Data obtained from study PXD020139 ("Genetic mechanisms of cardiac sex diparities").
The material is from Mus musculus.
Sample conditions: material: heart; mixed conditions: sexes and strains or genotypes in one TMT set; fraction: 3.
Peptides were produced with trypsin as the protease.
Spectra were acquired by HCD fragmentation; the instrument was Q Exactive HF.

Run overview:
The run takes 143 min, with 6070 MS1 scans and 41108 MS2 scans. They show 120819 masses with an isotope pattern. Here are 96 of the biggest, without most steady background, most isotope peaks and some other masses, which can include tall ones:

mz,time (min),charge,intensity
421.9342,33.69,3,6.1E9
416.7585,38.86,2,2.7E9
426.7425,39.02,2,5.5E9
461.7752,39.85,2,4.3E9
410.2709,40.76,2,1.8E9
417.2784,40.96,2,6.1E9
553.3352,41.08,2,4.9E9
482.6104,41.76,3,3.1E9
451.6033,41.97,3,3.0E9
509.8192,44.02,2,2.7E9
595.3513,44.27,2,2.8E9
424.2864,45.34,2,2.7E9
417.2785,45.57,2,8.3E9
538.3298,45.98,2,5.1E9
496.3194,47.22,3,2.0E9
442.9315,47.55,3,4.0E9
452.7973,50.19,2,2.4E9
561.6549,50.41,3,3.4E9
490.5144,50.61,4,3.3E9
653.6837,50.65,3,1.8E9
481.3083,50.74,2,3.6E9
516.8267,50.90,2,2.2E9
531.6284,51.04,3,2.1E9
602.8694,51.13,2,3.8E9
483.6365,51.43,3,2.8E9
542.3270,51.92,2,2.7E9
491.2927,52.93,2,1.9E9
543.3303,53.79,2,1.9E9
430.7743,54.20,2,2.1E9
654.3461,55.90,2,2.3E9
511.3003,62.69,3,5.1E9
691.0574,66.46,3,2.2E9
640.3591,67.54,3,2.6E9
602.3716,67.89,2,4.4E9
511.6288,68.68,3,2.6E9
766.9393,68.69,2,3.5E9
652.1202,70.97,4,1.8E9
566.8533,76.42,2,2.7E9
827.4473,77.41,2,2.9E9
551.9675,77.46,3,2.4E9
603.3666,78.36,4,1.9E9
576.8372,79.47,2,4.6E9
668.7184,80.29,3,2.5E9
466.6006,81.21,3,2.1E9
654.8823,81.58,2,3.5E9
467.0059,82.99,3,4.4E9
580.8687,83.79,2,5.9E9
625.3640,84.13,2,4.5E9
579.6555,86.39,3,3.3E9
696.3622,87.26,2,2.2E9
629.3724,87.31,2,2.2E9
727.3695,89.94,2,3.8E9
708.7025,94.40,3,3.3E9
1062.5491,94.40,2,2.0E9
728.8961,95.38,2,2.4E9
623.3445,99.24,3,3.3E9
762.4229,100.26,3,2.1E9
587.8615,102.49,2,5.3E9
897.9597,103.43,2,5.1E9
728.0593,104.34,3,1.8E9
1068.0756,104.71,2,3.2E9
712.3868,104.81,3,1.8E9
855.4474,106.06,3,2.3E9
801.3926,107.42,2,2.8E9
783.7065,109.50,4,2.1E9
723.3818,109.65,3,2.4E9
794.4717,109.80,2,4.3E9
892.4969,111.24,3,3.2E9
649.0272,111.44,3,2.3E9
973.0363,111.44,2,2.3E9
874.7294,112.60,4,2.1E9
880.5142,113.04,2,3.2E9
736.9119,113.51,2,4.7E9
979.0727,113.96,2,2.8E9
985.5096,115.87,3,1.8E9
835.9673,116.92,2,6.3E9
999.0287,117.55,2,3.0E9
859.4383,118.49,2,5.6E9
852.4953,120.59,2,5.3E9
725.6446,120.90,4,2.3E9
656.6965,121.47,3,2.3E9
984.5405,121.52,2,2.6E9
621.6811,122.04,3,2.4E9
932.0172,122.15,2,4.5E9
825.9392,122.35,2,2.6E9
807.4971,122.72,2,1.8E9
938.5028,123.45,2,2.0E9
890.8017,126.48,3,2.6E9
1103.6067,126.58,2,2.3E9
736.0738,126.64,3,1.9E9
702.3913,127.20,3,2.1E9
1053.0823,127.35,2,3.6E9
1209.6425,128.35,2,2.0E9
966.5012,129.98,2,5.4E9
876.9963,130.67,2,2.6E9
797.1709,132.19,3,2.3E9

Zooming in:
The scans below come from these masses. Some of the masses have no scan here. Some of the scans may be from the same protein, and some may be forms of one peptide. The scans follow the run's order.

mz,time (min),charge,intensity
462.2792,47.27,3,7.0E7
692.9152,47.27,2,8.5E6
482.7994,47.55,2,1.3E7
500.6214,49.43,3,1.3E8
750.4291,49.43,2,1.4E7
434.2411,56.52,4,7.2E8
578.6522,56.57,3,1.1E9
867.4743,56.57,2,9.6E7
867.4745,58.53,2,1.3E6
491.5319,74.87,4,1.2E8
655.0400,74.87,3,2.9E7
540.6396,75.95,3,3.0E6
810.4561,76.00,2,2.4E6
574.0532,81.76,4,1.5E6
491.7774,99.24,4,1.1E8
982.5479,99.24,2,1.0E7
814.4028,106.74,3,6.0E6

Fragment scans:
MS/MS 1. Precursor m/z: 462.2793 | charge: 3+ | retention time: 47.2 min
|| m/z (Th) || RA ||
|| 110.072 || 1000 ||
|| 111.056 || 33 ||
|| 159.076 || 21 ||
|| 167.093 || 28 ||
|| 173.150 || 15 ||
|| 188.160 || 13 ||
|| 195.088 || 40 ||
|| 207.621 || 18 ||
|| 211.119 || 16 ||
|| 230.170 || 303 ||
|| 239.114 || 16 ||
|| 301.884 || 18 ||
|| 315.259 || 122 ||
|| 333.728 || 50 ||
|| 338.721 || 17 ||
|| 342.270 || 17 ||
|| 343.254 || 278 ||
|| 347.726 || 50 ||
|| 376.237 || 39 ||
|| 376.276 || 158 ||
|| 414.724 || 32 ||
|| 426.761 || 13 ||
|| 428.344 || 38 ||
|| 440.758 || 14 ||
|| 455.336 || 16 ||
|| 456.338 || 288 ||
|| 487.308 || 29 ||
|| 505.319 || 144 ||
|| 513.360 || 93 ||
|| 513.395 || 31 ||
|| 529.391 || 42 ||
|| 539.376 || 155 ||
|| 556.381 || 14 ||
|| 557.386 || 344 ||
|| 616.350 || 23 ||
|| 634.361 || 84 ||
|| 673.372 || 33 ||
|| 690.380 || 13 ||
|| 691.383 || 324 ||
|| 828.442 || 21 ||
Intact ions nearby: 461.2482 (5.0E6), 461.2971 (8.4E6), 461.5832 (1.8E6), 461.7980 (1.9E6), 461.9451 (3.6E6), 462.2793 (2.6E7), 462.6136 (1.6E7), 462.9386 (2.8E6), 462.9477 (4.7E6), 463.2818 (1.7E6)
Annotated peaks: 376.276 y1 +K(+229.16) | 505.319 y2 +E | 634.361 y3 +E | 691.383 y4 +G | 828.442 y5 +H | 414.724 y5++ | 343.254 b1 +(+229.16)-I | 456.338 b2 +I | 557.386 b3 +T | 347.726 b4++ +H | 376.237 b5++ +G | 440.758 b6++ +E | 487.308 y2-H2O | 616.350 y3-H2O | 673.372 y4-H2O | 539.376 b3-H2O | 338.721 b4-H2O++ | 315.259 a1 | 428.344 a2 | 529.391 a3 | 167.093 int(HG-CO) | 195.088 int(HG) | 211.119 int(TH-CO) | 239.114 int(TH) | 110.072 immonium H | 230.170 intact tag
Plausible peptides:
  (+229.16)-IITHGEEK(+229.16) 0.99
From: Myosin regulatory light chain 2, ventricular/cardiac muscle isoform (Myl2, P51667)

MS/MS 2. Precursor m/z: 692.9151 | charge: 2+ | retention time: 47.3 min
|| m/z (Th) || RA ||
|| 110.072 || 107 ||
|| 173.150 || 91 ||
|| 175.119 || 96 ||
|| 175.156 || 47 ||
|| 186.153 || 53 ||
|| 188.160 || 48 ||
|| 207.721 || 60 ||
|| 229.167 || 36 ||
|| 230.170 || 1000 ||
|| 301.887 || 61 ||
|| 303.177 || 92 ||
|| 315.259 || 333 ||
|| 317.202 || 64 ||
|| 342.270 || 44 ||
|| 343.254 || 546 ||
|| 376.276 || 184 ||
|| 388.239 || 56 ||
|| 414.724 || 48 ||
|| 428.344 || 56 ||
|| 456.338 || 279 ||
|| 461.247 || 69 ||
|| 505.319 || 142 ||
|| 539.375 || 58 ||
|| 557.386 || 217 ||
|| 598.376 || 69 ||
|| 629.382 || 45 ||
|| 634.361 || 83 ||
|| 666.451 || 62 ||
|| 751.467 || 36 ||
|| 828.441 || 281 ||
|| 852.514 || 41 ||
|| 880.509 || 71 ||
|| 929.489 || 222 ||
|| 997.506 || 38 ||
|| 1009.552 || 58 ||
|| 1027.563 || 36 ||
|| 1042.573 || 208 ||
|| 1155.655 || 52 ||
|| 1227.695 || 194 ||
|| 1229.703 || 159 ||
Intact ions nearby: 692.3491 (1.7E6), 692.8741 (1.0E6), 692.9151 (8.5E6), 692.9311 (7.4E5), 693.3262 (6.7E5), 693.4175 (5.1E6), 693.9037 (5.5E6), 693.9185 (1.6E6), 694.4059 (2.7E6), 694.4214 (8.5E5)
The same neutral mass as scan 1, in a different charge state and at about the same time. The peaks in common include scan 1's b1, b2, b3, y1, y2, y3, y5 and y5++.
Annotated peaks: 376.276 y1 +K(+229.16) | 505.319 y2 +E | 634.361 y3 +E | 828.441 y5 +HG | 414.724 y5++ | 929.489 y6 +T | 1042.573 y7 +I | 343.254 b1 +(+229.16)-I | 456.338 b2 +I | 557.386 b3 +T | 751.467 b5 +HG | 880.509 b6 +E | 1009.552 b7 +E | 539.375 b3-H2O | 315.259 a1 | 428.344 a2 | 852.514 a6 | 110.072 immonium H | 230.170 intact tag
Plausible peptides:
  (+229.16)-IITHGEEK(+229.16) 0.99
From: Myosin regulatory light chain 2, ventricular/cardiac muscle isoform (Myl2, P51667)

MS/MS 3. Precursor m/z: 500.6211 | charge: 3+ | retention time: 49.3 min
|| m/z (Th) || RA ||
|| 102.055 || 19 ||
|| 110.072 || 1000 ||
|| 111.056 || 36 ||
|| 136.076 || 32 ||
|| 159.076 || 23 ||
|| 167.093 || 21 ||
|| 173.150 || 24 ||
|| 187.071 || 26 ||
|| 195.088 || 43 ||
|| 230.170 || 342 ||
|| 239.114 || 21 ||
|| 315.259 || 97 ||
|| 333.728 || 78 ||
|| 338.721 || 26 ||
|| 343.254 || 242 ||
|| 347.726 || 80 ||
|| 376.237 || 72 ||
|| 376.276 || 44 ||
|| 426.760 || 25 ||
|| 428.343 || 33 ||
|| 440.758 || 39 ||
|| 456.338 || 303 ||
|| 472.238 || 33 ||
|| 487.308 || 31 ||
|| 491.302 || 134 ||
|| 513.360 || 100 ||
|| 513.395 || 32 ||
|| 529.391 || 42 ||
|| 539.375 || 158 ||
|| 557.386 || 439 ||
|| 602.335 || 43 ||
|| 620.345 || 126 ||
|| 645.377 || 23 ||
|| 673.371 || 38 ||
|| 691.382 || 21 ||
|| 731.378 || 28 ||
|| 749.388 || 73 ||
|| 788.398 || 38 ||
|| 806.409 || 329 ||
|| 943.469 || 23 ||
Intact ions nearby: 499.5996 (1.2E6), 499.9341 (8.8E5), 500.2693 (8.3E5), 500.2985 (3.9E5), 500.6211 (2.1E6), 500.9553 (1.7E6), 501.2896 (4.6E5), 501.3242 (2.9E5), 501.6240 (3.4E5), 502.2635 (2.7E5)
Against scan 1, the neutral mass is about 115.03 Da heavier. Recurring here: scan 1's b1, b2, b3, b4++, b5++ and b6++. Moved by the same mass: that scan's y1 to 491.302 (y2 here), y2 to 620.345 (y3 here), y3 to 749.388 (y4 here), y4 to 806.409 (y5 here), y5 to 943.469 (y6 here).
Annotated peaks: 491.302 y2 +K(+229.16)D | 620.345 y3 +E | 749.388 y4 +E | 806.409 y5 +G | 943.469 y6 +H | 472.238 y6++ | 343.254 b1 +(+229.16)-I | 456.338 b2 +I | 557.386 b3 +T | 347.726 b4++ +H | 376.237 b5++ +G | 440.758 b6++ +E | 602.335 y3-H2O | 731.378 y4-H2O | 788.398 y5-H2O | 539.375 b3-H2O | 338.721 b4-H2O++ | 315.259 a1 | 428.343 a2 | 529.391 a3 | 159.076 int(GE-CO) | 167.093 int(HG-CO) | 187.071 int(GE) | 195.088 int(HG) | 239.114 int(TH) | 487.308 int(EK(+229.16)) | 673.371 int(GEEK(+229.16)) | 102.055 immonium E | 110.072 immonium H | 230.170 intact tag
Plausible peptides:
  (+229.16)-IITHGEEK(+229.16)D 0.99
From: Myosin regulatory light chain 2, ventricular/cardiac muscle isoform (Myl2, P51667)

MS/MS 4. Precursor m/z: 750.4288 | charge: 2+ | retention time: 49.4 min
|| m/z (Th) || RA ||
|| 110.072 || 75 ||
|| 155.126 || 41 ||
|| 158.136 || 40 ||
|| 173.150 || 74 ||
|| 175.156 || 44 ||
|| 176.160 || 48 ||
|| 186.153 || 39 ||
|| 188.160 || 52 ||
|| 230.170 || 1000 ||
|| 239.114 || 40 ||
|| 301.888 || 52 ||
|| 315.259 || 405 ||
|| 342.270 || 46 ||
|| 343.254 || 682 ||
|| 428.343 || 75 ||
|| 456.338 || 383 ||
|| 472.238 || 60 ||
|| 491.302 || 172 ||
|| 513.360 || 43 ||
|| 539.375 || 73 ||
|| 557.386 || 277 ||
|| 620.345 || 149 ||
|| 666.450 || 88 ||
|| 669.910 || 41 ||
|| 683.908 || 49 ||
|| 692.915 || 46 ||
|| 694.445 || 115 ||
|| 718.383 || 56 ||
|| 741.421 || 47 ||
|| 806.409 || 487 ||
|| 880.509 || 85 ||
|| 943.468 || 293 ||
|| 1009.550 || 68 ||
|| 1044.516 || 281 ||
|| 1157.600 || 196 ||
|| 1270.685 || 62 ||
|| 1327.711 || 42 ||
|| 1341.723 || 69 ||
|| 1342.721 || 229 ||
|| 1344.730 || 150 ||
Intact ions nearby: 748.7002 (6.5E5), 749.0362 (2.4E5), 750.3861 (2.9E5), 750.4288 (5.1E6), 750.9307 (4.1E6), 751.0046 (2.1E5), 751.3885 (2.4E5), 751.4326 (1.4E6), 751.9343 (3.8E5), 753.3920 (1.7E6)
The same neutral mass as scan 3, in a different charge state and at about the same time. Shared peaks include scan 3's b1, b2, b3, y2, y3, y5, y6 and y6++.
Annotated peaks: 491.302 y2 +K(+229.16)D | 620.345 y3 +E | 806.409 y5 +GE | 943.468 y6 +H | 472.238 y6++ | 1044.516 y7 +T | 1157.600 y8 +I | 343.254 b1 +(+229.16)-I | 456.338 b2 +I | 557.386 b3 +T | 694.445 b4 +H | 880.509 b6 +GE | 1009.550 b7 +E | 683.908 b8++ +K(+229.16) | 539.375 b3-H2O | 315.259 a1 | 428.343 a2 | 666.450 a4 | 741.421 precursor-H2O++ | 239.114 int(TH) | 110.072 immonium H | 230.170 intact tag
Plausible peptides:
  (+229.16)-IITHGEEK(+229.16)D 0.99
From: Myosin regulatory light chain 2, ventricular/cardiac muscle isoform (Myl2, P51667)

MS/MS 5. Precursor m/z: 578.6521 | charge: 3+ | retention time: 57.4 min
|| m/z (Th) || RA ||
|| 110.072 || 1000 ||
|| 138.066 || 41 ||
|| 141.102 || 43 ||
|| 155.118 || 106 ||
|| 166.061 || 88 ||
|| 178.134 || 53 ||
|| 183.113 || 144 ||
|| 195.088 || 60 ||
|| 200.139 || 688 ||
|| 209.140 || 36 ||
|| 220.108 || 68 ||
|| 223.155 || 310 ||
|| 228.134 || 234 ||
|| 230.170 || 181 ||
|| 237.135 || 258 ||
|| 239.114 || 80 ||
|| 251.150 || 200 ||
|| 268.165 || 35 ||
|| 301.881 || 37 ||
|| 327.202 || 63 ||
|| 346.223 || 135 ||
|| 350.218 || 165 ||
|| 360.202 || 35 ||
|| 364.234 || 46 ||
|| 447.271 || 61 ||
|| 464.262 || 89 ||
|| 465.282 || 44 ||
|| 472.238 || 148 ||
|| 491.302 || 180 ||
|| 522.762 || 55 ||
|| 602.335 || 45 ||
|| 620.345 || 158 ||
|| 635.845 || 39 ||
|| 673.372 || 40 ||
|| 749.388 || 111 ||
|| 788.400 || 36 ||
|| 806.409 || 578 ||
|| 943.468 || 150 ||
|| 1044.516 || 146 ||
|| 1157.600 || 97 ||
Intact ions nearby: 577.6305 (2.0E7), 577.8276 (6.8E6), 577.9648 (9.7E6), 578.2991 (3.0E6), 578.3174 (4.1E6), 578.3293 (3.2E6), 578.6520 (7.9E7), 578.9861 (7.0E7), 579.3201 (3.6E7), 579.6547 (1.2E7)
Relative to scan 4, the neutral mass is about 234.09 Da heavier. The peaks in common include that scan's y2, y3, y5, y6, y6++, y7 and y8.
Annotated peaks: 491.302 y2 +K(+229.16)D | 620.345 y3 +E | 749.388 y4 +E | 806.409 y5 +G | 943.468 y6 +H | 472.238 y6++ | 1044.516 y7 +T | 522.762 y7++ | 1157.600 y8 +I | 635.845 y9++ +I | 228.134 b2 +NL | 327.202 b3 +V | 464.262 b4 +H | 602.335 y3-H2O | 788.400 y5-H2O | 200.139 a2 | 195.088 int(HG) | 209.140 int(VH-CO) | 223.155 int(HI-CO) | 237.135 int(VH) | 239.114 int(TH) | 251.150 int(HI) | 350.218 int(LVH) | 364.234 int(HII) | 465.282 int(HIIT) | 673.372 int(GEEK(+229.16)) | 110.072 immonium H | 230.170 intact tag
Plausible peptides:
  NLVHIITHGEEK(+229.16)D 0.99
From: Myosin regulatory light chain 2, ventricular/cardiac muscle isoform (Myl2, P51667)

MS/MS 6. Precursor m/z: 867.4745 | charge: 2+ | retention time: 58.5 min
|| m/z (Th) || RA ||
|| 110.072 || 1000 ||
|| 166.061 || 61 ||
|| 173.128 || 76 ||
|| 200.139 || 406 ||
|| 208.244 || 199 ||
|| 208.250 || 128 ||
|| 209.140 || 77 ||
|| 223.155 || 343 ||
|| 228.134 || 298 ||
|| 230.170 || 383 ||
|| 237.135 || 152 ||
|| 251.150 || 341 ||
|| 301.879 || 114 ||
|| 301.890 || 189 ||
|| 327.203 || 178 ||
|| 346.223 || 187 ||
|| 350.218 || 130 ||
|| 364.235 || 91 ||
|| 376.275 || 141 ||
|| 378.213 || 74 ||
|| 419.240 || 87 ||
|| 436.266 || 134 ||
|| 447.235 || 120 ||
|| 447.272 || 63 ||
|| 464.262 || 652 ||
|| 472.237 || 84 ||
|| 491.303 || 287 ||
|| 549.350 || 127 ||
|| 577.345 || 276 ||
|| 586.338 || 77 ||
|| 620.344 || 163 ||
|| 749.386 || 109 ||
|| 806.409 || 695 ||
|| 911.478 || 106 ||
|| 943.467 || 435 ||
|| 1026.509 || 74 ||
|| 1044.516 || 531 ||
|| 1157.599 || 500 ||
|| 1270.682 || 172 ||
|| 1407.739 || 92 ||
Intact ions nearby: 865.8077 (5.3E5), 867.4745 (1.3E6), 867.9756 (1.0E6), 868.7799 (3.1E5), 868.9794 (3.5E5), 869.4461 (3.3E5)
Same neutral mass as scan 5, at another charge. The peaks in common include that scan's y2, y3, y4, y5, y6, y6++, y7 and y8.
Annotated peaks: 491.303 y2 +K(+229.16)D | 620.344 y3 +E | 749.386 y4 +E | 806.409 y5 +G | 943.467 y6 +H | 472.237 y6++ | 1044.516 y7 +T | 1157.599 y8 +I | 1270.682 y9 +I | 1407.739 y10 +H | 228.134 b2 +NL | 327.203 b3 +V | 464.262 b4 +H | 577.345 b5 +I | 1026.509 y7-H2O | 447.235 b4-NH3 | 200.139 a2 | 436.266 a4 | 549.350 a5 | 209.140 int(VH-CO) | 223.155 int(HI-CO) | 237.135 int(VH) | 251.150 int(HI) | 350.218 int(LVH) | 364.235 int(HII) | 110.072 immonium H | 230.170 intact tag
Plausible peptides:
  NLVHIITHGEEK(+229.16)D 0.99
From: Myosin regulatory light chain 2, ventricular/cardiac muscle isoform (Myl2, P51667)

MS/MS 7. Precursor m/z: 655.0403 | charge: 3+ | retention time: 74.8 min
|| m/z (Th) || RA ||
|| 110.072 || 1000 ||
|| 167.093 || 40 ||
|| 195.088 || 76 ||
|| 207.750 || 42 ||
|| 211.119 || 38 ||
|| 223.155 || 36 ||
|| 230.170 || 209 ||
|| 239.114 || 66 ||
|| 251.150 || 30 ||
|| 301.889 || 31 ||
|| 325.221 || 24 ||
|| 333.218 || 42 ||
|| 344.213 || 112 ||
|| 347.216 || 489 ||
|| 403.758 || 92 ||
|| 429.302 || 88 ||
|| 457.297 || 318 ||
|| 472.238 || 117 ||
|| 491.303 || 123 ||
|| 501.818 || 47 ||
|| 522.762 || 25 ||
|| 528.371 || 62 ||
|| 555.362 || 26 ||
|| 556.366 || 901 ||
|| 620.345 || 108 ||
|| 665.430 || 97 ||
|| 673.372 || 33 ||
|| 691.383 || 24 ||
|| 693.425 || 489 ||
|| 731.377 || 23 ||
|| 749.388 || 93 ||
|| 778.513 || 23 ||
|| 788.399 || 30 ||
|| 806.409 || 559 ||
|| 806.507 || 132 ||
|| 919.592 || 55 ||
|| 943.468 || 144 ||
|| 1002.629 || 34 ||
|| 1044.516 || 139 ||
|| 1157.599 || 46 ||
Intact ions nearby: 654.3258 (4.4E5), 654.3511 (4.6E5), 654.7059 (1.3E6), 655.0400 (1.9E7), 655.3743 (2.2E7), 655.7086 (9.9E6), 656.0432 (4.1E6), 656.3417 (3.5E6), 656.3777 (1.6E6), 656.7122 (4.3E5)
Compared with scan 5, this peptide measures about 229.16 Da heavier. The peaks in common include scan 5's y3, y4, y5, y6, y6++, y7, y7++ and y8. Shifted by that mass: scan 5's b2 to 457.297, b3 to 556.366, b4 to 693.425.
Annotated peaks: 491.303 y2 +K(+229.16)D | 620.345 y3 +E | 749.388 y4 +E | 806.409 y5 +G | 943.468 y6 +H | 472.238 y6++ | 1044.516 y7 +T | 522.762 y7++ | 1157.599 y8 +I | 344.213 b1 +(+229.16)-N | 457.297 b2 +L | 556.366 b3 +V | 693.425 b4 +H | 347.216 b4++ | 806.507 b5 +I | 403.758 b5++ | 919.592 b6 +I | 731.377 y4-H2O | 788.399 y5-H2O | 1002.629 b7-H2O | 501.818 b7-H2O++ | 429.302 a2 | 528.371 a3 | 665.430 a4 | 778.513 a5 | 167.093 int(HG-CO) | 195.088 int(HG) | 211.119 int(TH-CO) | 223.155 int(HI-CO) | 239.114 int(TH) | 251.150 int(HI) | 673.372 int(GEEK(+229.16)) | 110.072 immonium H | 230.170 intact tag
Plausible peptides:
  (+229.16)-NLVHIITHGEEK(+229.16)D 0.99
From: Myosin regulatory light chain 2, ventricular/cardiac muscle isoform (Myl2, P51667)

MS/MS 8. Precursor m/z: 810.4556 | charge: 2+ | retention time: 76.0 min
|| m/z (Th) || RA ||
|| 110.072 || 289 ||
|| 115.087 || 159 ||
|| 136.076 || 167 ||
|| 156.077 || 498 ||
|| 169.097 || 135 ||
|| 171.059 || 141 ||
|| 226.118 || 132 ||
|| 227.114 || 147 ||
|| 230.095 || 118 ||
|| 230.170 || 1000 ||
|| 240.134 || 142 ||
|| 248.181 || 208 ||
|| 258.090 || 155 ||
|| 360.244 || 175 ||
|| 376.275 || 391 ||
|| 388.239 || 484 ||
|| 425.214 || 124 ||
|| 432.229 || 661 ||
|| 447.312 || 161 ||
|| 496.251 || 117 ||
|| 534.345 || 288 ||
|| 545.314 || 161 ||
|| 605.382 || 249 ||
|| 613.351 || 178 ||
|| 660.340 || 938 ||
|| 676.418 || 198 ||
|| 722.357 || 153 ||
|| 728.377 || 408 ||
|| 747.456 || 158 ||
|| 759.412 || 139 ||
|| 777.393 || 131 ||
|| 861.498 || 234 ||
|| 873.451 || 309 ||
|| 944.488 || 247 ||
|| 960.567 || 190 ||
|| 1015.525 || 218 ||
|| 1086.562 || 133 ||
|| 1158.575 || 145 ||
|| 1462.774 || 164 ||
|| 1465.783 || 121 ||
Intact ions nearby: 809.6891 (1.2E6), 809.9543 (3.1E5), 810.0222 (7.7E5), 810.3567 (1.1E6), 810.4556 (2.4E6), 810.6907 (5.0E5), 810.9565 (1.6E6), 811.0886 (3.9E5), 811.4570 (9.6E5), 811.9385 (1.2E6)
Annotated peaks: 376.275 y1 +K(+229.16) | 447.312 y2 +A | 534.345 y3 +S | 605.382 y4 +A | 676.418 y5 +A | 747.456 y6 +A | 861.498 y7 +N | 960.567 y8 +V | 432.229 b2 +(+229.16)-SD | 545.314 b3 +I | 660.340 b4 +D | 759.412 b5 +V | 873.451 b6 +N | 944.488 b7 +A | 1015.525 b8 +A | 1086.562 b9 +A | 230.170 intact tag
Plausible peptides:
  (+229.16)-SDIDVNAAASAK(+229.16) 0.99
From: CLIP-associating protein 1 (Clasp1, Q80TV8)

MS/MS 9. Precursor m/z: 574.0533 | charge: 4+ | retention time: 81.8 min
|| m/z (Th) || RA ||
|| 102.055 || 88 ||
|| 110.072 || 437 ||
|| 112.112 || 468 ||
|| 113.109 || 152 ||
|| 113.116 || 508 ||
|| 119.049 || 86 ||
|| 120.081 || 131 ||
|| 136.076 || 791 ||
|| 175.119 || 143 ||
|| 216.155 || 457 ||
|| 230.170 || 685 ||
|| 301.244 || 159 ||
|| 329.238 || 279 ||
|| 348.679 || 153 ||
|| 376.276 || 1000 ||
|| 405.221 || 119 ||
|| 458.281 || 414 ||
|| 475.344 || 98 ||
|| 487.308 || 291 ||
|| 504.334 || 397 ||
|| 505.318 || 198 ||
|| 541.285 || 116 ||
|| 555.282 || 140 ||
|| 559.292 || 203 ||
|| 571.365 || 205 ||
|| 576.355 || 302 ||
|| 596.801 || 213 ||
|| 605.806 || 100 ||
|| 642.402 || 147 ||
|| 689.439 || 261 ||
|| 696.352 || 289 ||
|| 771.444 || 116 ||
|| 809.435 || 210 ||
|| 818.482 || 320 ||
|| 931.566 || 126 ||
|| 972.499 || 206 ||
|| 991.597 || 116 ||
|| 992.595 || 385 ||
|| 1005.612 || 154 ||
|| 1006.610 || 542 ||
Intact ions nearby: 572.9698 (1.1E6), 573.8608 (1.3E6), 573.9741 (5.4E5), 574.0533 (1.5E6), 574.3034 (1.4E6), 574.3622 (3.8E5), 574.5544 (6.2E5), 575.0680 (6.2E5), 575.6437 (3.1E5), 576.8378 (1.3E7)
Annotated peaks: 376.276 y1 +K(+229.16) | 504.334 y2 +Q | 559.292 b3 +(+229.16)-EAE | 696.352 b4 +H | 348.679 b4++ | 809.435 b5 +L | 405.221 b5++ | 972.499 b6 +Y | 555.282 b7++ +H | 605.806 b8++ +T | 487.308 y2-NH3 | 541.285 b3-H2O | 596.801 b8-H2O++ | 102.055 immonium E | 110.072 immonium H | 136.076 immonium Y | 230.170 intact tag
Plausible peptides:
  (+229.16)-EAEHLYHTLESSYQK(+229.16) 0.99
From: CLIP-associating protein 1 (Clasp1, Q80TV8)

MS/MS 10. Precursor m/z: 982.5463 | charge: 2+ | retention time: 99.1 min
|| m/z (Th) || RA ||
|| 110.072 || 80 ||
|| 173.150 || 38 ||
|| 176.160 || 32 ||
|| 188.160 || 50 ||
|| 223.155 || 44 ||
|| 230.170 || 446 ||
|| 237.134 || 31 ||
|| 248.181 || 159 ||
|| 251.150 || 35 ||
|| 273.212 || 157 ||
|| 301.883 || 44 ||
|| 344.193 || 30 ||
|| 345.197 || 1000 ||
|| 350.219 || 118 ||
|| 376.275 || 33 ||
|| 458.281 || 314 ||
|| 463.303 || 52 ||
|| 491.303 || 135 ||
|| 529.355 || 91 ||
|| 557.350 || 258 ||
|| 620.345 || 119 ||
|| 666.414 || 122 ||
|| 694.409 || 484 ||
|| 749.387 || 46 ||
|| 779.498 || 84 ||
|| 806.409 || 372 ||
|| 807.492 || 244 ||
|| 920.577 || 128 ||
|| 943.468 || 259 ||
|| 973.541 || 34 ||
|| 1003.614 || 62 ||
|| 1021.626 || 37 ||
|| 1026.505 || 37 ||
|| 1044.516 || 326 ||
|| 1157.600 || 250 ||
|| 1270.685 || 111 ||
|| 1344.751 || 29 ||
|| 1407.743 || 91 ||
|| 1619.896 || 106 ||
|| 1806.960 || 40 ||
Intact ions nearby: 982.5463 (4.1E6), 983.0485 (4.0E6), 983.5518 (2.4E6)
Against scan 7, the neutral mass is about 0.98 Da heavier. The peaks in common include scan 7's y2, y3, y4, y5, y6, y7 and y8. Shifted by that mass: that scan's b1 to 345.197, b2 to 458.281, b3 to 557.350, b4 to 694.409, b5 to 807.492.
Annotated peaks: 491.303 y2 +K(+229.16)D | 620.345 y3 +E | 749.387 y4 +E | 806.409 y5 +G | 943.468 y6 +H | 1044.516 y7 +T | 1157.600 y8 +I | 1270.685 y9 +I | 1407.743 y10 +H | 1619.896 y12 +LV | 345.197 b1 +(+229.16)-N(+0.98) | 458.281 b2 +L | 557.350 b3 +V | 694.409 b4 +H | 807.492 b5 +I | 920.577 b6 +I | 1021.626 b7 +T | 1344.751 b10 +HGE | 1026.505 y7-H2O | 1003.614 b7-H2O | 529.355 a3 | 666.414 a4 | 779.498 a5 | 973.541 precursor-H2O++ | 223.155 int(HI-CO) | 237.134 int(VH) | 251.150 int(HI) | 350.219 int(LVH) | 463.303 int(LVHI) | 110.072 immonium H | 230.170 intact tag
Plausible peptides:
  (+229.16)-N(+0.98)LVHIITHGEEK(+229.16)D 0.99
From: Myosin regulatory light chain 2, ventricular/cardiac muscle isoform (Myl2, P51667)

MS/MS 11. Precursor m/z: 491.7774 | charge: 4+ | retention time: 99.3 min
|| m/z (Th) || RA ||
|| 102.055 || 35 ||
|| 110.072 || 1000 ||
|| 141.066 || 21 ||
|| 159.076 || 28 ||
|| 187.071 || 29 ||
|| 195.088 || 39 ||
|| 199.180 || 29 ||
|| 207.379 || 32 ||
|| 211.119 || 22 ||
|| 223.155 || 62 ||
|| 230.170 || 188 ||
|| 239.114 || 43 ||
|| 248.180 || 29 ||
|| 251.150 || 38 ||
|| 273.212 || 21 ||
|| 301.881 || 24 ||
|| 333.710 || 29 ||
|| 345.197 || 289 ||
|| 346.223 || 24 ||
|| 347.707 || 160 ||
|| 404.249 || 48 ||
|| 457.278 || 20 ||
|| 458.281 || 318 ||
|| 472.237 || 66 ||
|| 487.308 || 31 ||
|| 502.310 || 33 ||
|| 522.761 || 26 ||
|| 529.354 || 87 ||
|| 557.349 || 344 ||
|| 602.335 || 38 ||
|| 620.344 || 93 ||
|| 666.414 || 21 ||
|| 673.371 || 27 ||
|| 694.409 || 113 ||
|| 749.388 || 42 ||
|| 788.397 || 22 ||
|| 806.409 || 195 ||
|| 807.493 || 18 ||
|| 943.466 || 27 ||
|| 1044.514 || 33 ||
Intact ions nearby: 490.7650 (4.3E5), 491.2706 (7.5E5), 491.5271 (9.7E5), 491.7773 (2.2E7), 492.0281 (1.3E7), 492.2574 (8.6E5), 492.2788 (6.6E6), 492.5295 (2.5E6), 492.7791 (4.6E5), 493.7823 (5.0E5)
Same neutral mass as scan 10, at another charge and at about the same time. Recurring here: that scan's b3, b4, b5, y3, y4, y5, y6 and y7.
Annotated peaks: 620.344 y3 +EK(+229.16)D | 749.388 y4 +E | 806.409 y5 +G | 943.466 y6 +H | 472.237 y6++ | 1044.514 y7 +T | 522.761 y7++ | 345.197 b1 +(+229.16)-N(+0.98) | 458.281 b2 +L | 557.349 b3 +V | 694.409 b4 +H | 347.707 b4++ | 807.493 b5 +I | 404.249 b5++ | 602.335 y3-H2O | 788.397 y5-H2O | 502.310 b7-H2O++ | 529.354 a3 | 666.414 a4 | 159.076 int(GE-CO) | 187.071 int(GE) | 195.088 int(HG) | 211.119 int(TH-CO) | 223.155 int(HI-CO) | 239.114 int(TH) | 251.150 int(HI) | 487.308 int(EK(+229.16)) | 673.371 int(GEEK(+229.16)) | 102.055 immonium E | 110.072 immonium H | 230.170 intact tag
Plausible peptides:
  (+229.16)-N(+0.98)LVHIITHGEEK(+229.16)D 0.99
From: Myosin regulatory light chain 2, ventricular/cardiac muscle isoform (Myl2, P51667)

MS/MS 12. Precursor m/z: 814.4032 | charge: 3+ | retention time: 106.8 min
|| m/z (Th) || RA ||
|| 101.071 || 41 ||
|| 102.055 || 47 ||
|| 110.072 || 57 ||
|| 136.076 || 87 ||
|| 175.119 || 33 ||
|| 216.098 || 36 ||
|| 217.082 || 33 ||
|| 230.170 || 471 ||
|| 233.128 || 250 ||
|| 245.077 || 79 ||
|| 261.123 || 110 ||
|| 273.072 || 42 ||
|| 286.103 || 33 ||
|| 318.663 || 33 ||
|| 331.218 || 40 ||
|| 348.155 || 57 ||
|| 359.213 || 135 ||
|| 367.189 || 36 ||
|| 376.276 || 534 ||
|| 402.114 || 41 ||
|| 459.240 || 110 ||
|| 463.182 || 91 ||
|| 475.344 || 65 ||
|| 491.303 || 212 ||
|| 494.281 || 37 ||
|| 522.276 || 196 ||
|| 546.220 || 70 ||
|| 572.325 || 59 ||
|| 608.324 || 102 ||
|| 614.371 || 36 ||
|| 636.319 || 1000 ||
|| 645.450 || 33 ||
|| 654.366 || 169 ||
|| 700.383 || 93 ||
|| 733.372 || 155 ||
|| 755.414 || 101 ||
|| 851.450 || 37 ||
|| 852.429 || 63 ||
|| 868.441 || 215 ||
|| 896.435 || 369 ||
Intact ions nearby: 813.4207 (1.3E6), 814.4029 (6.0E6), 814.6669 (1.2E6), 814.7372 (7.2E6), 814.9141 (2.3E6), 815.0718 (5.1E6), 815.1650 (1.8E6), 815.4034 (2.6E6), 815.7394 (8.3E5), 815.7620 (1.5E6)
Annotated peaks: 376.276 y1 +K(+229.16) | 491.303 y2 +D | 654.366 y3 +Y | 755.414 y4 +T | 359.213 b1 +(+229.16)-E | 522.276 b2 +Y | 636.319 b3 +N | 733.372 b4 +P | 896.435 b5 +Y | 851.450 y5-H2O | 852.429 y5-NH3 | 331.218 a1 | 494.281 a2 | 608.324 a3 | 868.441 a5 | 216.098 int(NT) | 217.082 int(DT) | 233.128 int(PY-CO) | 261.123 int(PY) | 348.155 int(PYS) | 463.182 int(PYSD) | 102.055 immonium E | 136.076 immonium Y | 230.170 intact tag
Plausible peptides:
  (+229.16)-EYNPYPYSDTINTYDK(+229.16) 0.99
From: CLIP-associating protein 1 (Clasp1, Q80TV8)

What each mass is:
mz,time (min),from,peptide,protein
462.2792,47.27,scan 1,(+229.16)-IITHGEEK(+229.16),Myl2
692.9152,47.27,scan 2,(+229.16)-IITHGEEK(+229.16),Myl2
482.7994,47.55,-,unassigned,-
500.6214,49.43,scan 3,(+229.16)-IITHGEEK(+229.16)D,Myl2
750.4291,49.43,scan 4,(+229.16)-IITHGEEK(+229.16)D,Myl2
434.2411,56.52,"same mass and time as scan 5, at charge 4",NLVHIITHGEEK(+229.16)D,Myl2
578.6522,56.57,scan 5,NLVHIITHGEEK(+229.16)D,Myl2
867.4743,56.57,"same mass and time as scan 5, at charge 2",NLVHIITHGEEK(+229.16)D,Myl2
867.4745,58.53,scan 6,NLVHIITHGEEK(+229.16)D,Myl2
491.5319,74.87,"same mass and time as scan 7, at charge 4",(+229.16)-NLVHIITHGEEK(+229.16)D,Myl2
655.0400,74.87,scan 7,(+229.16)-NLVHIITHGEEK(+229.16)D,Myl2
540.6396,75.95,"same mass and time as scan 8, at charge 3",(+229.16)-SDIDVNAAASAK(+229.16),Clasp1
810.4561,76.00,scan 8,(+229.16)-SDIDVNAAASAK(+229.16),Clasp1
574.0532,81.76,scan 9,(+229.16)-EAEHLYHTLESSYQK(+229.16),Clasp1
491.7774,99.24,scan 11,(+229.16)-N(+0.98)LVHIITHGEEK(+229.16)D,Myl2
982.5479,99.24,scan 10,(+229.16)-N(+0.98)LVHIITHGEEK(+229.16)D,Myl2
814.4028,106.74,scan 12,(+229.16)-EYNPYPYSDTINTYDK(+229.16),Clasp1

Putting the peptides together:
- Scans 1, 2, 3, 4, 5, 6, 7, 10 and 11: 3 peptides of Myosin regulatory light chain 2, ventricular/cardiac muscle isoform (Myl2, P51667). These scans cover residues 154-166 of its 166 residues.
- Scans 8, 9 and 12: 3 peptides of CLIP-associating protein 1 (Clasp1, Q80TV8). These scans cover residues 520-534, 600-611 and 1260-1275 of its 1535 residues.